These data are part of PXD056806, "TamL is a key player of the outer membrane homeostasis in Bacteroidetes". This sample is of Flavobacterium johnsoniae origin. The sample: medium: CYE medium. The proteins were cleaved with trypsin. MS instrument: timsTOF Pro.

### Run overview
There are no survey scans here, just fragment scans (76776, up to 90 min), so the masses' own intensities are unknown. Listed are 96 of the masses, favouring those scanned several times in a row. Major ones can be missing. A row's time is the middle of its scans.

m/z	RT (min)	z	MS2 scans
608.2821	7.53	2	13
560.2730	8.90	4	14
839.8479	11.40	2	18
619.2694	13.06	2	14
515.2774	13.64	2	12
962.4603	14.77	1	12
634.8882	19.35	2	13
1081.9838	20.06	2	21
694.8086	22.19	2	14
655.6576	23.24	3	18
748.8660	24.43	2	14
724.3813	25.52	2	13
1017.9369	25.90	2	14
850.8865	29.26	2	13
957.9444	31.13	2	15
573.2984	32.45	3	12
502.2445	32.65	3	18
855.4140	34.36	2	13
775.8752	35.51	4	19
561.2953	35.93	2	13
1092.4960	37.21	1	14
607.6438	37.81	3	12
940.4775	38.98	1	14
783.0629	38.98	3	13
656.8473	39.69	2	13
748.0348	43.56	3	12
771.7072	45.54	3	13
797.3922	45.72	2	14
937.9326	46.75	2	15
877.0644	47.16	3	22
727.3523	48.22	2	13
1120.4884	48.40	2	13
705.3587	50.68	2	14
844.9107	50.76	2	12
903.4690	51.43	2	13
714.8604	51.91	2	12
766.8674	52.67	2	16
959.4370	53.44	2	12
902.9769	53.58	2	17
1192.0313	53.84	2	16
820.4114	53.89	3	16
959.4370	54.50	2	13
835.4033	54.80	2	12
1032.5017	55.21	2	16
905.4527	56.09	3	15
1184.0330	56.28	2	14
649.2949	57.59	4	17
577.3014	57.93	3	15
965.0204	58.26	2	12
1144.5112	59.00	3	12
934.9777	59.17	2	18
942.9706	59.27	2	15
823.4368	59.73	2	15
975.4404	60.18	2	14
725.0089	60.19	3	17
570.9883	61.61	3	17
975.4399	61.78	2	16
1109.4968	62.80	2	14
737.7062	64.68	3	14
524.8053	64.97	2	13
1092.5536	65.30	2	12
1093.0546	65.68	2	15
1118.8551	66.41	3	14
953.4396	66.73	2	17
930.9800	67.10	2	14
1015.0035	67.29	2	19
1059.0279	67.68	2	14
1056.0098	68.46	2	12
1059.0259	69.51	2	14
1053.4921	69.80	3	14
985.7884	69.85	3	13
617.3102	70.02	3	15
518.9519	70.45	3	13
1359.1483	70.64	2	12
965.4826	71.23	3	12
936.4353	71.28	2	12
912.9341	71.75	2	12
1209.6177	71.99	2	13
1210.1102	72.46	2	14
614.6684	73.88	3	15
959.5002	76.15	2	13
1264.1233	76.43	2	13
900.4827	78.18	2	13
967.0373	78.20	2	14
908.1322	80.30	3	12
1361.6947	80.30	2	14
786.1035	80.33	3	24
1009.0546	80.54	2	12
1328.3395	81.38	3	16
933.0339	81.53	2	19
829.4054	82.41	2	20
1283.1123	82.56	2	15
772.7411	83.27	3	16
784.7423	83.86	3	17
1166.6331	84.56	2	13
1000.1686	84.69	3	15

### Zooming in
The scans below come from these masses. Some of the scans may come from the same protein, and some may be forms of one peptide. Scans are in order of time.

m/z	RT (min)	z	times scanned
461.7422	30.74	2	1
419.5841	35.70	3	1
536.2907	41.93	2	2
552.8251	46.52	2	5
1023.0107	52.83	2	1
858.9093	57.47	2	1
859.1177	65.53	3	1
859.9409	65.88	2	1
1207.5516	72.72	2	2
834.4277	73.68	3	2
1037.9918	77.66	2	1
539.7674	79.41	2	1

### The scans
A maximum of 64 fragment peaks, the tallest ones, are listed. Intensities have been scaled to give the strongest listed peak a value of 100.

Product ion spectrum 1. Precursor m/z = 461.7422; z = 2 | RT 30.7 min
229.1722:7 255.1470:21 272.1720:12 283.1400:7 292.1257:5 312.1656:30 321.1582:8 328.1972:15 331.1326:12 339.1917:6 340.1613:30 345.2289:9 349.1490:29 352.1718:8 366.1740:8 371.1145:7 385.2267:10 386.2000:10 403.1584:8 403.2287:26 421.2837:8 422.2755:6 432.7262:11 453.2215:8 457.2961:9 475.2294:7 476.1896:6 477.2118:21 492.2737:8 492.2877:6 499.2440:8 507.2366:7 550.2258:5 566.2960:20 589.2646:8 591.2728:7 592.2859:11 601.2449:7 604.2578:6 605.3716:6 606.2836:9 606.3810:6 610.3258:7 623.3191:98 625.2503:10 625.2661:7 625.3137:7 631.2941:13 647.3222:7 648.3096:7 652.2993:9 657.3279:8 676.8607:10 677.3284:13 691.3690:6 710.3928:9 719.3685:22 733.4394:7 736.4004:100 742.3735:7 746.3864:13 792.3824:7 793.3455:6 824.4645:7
Labelled peaks: [(272.1720, "a2"), (312.1656, "y5(2+)"), (349.1490, "int GYQ"), (386.2000, "y3-17"), (403.2287, "y3"), (453.2215, "p-17(2+)"), (477.2118, "int GYQQ"), (566.2960, "y4"), (606.2836, "y5-17"), (623.3191, "y5"), (631.2941, "b5-17"), (648.3096, "b5"), (719.3685, "y6-17"), (736.4004, "y6")]
Candidates:
  WLGYQQK, probability 0.98

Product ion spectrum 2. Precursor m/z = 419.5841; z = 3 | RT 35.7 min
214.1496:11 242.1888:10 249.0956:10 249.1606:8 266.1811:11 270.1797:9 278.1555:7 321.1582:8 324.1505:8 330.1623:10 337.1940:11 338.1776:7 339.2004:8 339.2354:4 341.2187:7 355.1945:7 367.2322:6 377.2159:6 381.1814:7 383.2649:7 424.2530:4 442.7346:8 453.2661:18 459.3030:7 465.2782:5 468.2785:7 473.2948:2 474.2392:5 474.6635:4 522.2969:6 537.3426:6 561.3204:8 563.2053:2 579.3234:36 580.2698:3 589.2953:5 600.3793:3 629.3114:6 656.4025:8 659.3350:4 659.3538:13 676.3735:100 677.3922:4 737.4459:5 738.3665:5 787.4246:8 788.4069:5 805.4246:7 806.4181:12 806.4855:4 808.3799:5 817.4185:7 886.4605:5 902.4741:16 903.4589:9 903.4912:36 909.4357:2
Labelled peaks: [(321.1582, "y2-17"), (338.1776, "y2"), (339.2004, "int PGAI"), (339.2354, "int IKP"), (355.1945, "int KPE"), (442.7346, "y8-18(2+)"), (468.2785, "int IKPE"), (522.2969, "y4"), (579.3234, "y5"), (659.3538, "y6-17"), (676.3735, "y6"), (787.4246, "y7-18"), (788.4069, "y7-17"), (805.4246, "y7"), (806.4855, "b8"), (902.4741, "y8")]
Candidates:
  IIKPEPGAIYR, probability 0.99

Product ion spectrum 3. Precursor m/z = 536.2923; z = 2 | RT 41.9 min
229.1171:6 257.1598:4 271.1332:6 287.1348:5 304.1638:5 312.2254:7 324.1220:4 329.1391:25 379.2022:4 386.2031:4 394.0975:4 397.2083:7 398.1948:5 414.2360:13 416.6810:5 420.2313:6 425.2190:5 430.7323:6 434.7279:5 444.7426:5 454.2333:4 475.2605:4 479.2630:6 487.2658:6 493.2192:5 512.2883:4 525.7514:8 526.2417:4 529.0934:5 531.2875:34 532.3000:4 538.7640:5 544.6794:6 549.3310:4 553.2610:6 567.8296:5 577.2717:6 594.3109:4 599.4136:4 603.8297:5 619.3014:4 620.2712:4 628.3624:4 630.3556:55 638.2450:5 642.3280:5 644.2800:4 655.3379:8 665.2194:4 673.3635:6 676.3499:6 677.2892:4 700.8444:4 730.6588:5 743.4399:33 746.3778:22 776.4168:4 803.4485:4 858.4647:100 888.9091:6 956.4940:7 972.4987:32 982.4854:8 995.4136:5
Labelled peaks: [(229.1171, "int DI"), (287.1348, "y2-17"), (304.1638, "y2"), (531.2875, "y4"), (630.3556, "y5"), (655.3379, "b6"), (743.4399, "y6"), (858.4647, "y7"), (972.4987, "y8")]
Candidates:
  VNDIVNLER, probability 0.99

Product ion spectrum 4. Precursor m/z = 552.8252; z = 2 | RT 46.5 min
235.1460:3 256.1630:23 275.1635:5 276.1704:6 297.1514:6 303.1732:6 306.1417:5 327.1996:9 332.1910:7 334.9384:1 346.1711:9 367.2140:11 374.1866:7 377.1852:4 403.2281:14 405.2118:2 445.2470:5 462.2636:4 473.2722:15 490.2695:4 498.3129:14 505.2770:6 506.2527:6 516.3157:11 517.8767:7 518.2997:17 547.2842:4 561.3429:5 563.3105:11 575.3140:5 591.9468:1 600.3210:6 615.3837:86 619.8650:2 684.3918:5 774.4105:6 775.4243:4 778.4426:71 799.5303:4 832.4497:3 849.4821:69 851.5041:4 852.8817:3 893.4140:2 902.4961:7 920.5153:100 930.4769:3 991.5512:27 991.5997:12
Labelled peaks: [(256.1630, "b3"), (306.1417, "int AAY"), (327.1996, "b4"), (332.1910, "y3"), (403.2281, "y4"), (405.2118, "int AAYV"), (490.2695, "b5"), (516.3157, "y5"), (615.3837, "y6"), (778.4426, "y7"), (832.4497, "y8-17"), (849.4821, "y8"), (920.5153, "y9"), (991.5512, "y10")]
Candidates:
  LAAAYVLAGQK, probability 0.99

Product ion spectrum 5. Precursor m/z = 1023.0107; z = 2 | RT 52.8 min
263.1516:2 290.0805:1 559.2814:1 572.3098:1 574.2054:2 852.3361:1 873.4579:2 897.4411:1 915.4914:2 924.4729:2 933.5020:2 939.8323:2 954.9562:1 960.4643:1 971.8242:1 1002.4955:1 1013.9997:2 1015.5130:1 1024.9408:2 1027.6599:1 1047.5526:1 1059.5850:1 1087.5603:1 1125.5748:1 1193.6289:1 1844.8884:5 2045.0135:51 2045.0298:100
Labelled peaks: [(572.3098, "b5"), (897.4411, "y8"), (915.4914, "b8-18"), (933.5020, "b8"), (1013.9997, "p-18(2+)"), (1047.5526, "b9"), (1844.8884, "y16"), (2045.0298, "p")]
Candidates:
  TVKQDFTINTGDIQSYSK, probability 0.90

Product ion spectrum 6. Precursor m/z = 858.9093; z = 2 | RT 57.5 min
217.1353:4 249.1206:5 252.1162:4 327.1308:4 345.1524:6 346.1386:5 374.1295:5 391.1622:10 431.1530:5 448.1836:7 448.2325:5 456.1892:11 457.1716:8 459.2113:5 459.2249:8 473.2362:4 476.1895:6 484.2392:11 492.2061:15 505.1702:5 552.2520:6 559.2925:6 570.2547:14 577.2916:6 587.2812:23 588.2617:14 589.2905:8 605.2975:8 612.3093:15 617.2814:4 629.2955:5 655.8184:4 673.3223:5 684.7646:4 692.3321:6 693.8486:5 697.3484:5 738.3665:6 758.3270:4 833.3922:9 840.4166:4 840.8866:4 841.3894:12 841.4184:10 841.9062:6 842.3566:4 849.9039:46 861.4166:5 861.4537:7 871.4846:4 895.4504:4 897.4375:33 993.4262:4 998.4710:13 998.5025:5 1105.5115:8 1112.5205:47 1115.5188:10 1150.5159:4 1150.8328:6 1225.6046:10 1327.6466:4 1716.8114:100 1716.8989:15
Labelled peaks: [(374.1295, "b3-17"), (391.1622, "b3"), (484.2392, "y4"), (492.2061, "b4"), (587.2812, "b5-18"), (588.2617, "b5-17"), (605.2975, "b5"), (612.3093, "y5"), (840.4166, "y7"), (849.9039, "p-18(2+)"), (897.4375, "y8"), (998.4710, "y9"), (1105.5115, "b10"), (1112.5205, "y10"), (1225.6046, "y11"), (1716.8114, "p")]
Candidates:
  QDFTINTGDIQSYSK, probability 0.99

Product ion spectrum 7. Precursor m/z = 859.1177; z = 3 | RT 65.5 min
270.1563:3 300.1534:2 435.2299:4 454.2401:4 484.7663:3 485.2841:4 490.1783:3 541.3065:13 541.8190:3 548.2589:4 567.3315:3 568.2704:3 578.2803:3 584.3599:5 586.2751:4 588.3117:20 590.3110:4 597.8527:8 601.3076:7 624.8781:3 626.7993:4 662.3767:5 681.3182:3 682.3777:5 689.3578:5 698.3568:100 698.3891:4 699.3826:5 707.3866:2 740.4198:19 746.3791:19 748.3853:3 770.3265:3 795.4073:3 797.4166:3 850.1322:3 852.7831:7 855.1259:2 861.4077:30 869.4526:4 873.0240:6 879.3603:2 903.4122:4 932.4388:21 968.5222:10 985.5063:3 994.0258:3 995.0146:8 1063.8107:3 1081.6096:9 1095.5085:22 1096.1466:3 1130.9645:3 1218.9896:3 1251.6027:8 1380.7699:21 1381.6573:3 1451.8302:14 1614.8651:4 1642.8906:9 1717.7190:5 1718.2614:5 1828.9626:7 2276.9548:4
Labelled peaks: nothing assigned
Candidates: no peptide assigned
Several fragments fit a peptide of similar m/z: RNTLVNGGGVILEGVYADGTPNTTR, charge 3, m/z 858.78; its peaks: b4 485.2841, y5 588.3117, y6 689.3578, y7 746.3791, y8 861.4077, b9 869.4526, y9 932.4388, b10 968.5222, b11 1081.6096, y10 1095.5085, y12 1251.6027, b16 1642.8906, b18 1828.9626

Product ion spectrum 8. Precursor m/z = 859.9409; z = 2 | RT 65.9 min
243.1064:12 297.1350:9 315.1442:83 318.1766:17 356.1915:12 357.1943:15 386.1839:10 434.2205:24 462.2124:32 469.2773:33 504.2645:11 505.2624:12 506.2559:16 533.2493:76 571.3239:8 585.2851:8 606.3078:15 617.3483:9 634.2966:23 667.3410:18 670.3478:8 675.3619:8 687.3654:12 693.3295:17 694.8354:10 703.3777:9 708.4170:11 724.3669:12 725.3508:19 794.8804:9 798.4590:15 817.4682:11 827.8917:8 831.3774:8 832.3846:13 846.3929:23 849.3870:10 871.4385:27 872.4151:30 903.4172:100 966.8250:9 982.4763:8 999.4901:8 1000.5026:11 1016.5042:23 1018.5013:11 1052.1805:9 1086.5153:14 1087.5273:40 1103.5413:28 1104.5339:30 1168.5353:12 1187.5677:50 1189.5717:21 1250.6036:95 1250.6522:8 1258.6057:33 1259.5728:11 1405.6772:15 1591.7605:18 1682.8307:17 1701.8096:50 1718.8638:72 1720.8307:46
Labelled peaks: [(318.1766, "y4"), (356.1915, "b3"), (386.1839, "y8-18(2+)"), (469.2773, "b4"), (703.3777, "b6"), (794.8804, "y16-17(2+)"), (798.4590, "b7-18"), (846.3929, "y9"), (903.4172, "y10"), (999.4901, "y11-17"), (1016.5042, "y11"), (1086.5153, "y12-17"), (1103.5413, "y12"), (1250.6036, "y13"), (1718.8638, "p")]
Candidates:
  INQIFSIGGDQDLGGGK, probability 0.90
Probably co-isolated: GAWFATSQFGYQQTK, charge 2, m/z 860.41; its peaks: b3 315.1442, b4 462.2124, b5 533.2493, b6 634.2966, y5 667.3410, y6 724.3669, b8 849.3870, y10 1187.5677, y11 1258.6057, y12 1405.6772, y13 1591.7605

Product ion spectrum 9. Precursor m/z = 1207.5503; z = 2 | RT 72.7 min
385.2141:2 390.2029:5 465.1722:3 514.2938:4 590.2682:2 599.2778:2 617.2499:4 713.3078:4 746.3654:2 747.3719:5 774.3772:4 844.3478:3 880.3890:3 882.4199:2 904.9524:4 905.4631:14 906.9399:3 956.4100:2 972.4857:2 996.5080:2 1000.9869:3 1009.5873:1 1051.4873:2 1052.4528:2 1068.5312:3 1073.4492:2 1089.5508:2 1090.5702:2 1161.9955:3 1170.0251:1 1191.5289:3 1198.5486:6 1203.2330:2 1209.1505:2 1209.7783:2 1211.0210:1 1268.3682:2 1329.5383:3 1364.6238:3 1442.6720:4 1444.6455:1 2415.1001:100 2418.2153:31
Labelled peaks: [(390.2029, "y3"), (617.2499, "b6"), (713.3078, "b7-17"), (747.3719, "y6-18"), (880.3890, "y7"), (1051.4873, "y9"), (1068.5312, "b10-17"), (1198.5486, "p-18(2+)"), (1329.5383, "y11"), (1442.6720, "y12")]
Candidates:
  QSEASNLEIIYDGNDFDIDQK, probability 0.90

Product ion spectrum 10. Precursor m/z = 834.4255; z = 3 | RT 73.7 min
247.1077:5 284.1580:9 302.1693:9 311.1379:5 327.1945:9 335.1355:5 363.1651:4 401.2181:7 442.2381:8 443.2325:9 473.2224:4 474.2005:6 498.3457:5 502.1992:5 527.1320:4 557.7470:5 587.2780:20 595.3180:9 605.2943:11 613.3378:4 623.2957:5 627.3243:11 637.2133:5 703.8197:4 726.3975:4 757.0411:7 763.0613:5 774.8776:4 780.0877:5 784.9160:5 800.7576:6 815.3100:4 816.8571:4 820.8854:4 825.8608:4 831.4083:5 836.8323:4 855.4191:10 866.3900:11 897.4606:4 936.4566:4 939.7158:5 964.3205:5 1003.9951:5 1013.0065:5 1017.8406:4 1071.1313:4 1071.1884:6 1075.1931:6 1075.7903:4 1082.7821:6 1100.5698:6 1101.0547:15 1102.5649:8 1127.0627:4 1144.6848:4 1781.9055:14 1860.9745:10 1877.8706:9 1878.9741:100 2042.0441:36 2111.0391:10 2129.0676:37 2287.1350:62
Labelled peaks: [(284.1580, "b3-18"), (302.1693, "b3"), (401.2181, "int TWL"), (442.2381, "b5-18"), (605.2943, "b6-18"), (623.2957, "b6"), (726.3975, "y13(2+)"), (1013.0065, "b18-18(2+)"), (1100.5698, "y20(2+)"), (1781.9055, "y16"), (1860.9745, "y17-18"), (1878.9741, "y17"), (2042.0441, "y18"), (2111.0391, "y19-18"), (2129.0676, "y19"), (2287.1350, "y21")]
Candidates:
  TLSASYPNTDNLEVTWLHGAIAK, probability 0.90

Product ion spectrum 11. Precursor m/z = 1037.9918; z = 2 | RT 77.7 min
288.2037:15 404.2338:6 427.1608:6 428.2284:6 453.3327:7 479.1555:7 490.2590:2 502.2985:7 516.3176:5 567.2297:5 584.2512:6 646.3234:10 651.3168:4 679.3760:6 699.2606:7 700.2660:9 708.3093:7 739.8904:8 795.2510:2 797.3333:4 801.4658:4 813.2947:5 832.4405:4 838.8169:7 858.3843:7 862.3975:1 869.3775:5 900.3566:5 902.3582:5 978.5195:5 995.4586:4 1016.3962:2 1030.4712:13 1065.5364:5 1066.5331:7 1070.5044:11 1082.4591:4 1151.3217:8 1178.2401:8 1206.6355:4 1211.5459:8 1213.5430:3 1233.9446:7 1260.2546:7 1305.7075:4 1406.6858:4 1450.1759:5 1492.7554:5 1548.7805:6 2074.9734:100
Labelled peaks: [(288.2037, "y2"), (516.3176, "y4"), (679.3760, "y5"), (699.2606, "b6"), (869.3775, "b8"), (978.5195, "y8"), (1548.7805, "y14"), (2074.9734, "p")]
Candidates:
  FTDYGDAVNNIADYIDIR, probability 0.90

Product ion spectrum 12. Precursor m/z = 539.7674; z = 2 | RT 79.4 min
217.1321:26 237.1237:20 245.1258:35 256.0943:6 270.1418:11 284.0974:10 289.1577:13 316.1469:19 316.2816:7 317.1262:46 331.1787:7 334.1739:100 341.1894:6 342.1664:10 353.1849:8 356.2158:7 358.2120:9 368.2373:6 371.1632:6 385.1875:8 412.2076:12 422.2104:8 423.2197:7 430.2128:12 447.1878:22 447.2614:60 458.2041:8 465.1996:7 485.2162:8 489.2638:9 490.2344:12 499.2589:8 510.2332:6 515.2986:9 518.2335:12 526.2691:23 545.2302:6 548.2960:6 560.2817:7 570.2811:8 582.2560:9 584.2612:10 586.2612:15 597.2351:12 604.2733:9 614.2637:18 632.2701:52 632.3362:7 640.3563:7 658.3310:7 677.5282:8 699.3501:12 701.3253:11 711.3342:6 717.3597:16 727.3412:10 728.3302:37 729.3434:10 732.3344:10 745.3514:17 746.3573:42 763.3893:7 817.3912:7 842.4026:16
Labelled peaks: nothing assigned
Candidates: no peptide assigned

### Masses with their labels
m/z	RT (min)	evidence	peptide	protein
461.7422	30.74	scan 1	WLGYQQK	Alpha-2-macroglobulin domain protein (A5FJR3)
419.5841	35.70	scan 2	IIKPEPGAIYR	Alpha-2-macroglobulin domain protein (A5FJR3)
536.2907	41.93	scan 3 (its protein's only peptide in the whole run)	VNDIVNLER	Riboflavin synthase (A0A1M6NVT4) (rests on one peptide)
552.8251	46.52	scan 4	LAAAYVLAGQK	Alpha-2-macroglobulin domain protein (A5FJR3)
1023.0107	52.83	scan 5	TVKQDFTINTGDIQSYSK	Alpha-2-macroglobulin domain protein (A5FJR3)
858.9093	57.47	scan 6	QDFTINTGDIQSYSK	Alpha-2-macroglobulin domain protein (A5FJR3)
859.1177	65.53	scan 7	not assigned	-
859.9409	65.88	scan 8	INQIFSIGGDQDLGGGK	Alpha-2-macroglobulin domain protein (A5FJR3)
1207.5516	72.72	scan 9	QSEASNLEIIYDGNDFDIDQK	Alpha-2-macroglobulin domain protein (A5FJR3)
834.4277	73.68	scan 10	TLSASYPNTDNLEVTWLHGAIAK	Alpha-2-macroglobulin domain protein (A5FJR3)
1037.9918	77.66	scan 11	FTDYGDAVNNIADYIDIR	Alpha-2-macroglobulin domain protein (A5FJR3)
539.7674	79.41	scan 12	not assigned	-

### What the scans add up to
- Scans 1, 2, 4, 5, 6, 8, 9, 10 and 11: 9 peptides of Alpha-2-macroglobulin domain protein (Fjoh_1529, A5FJR3). These scans cover residues 135-152, 209-229, 483-493, 779-801, 1213-1229, 1540-1546, 1598-1608 and 1820-1837 of its 1895 residues.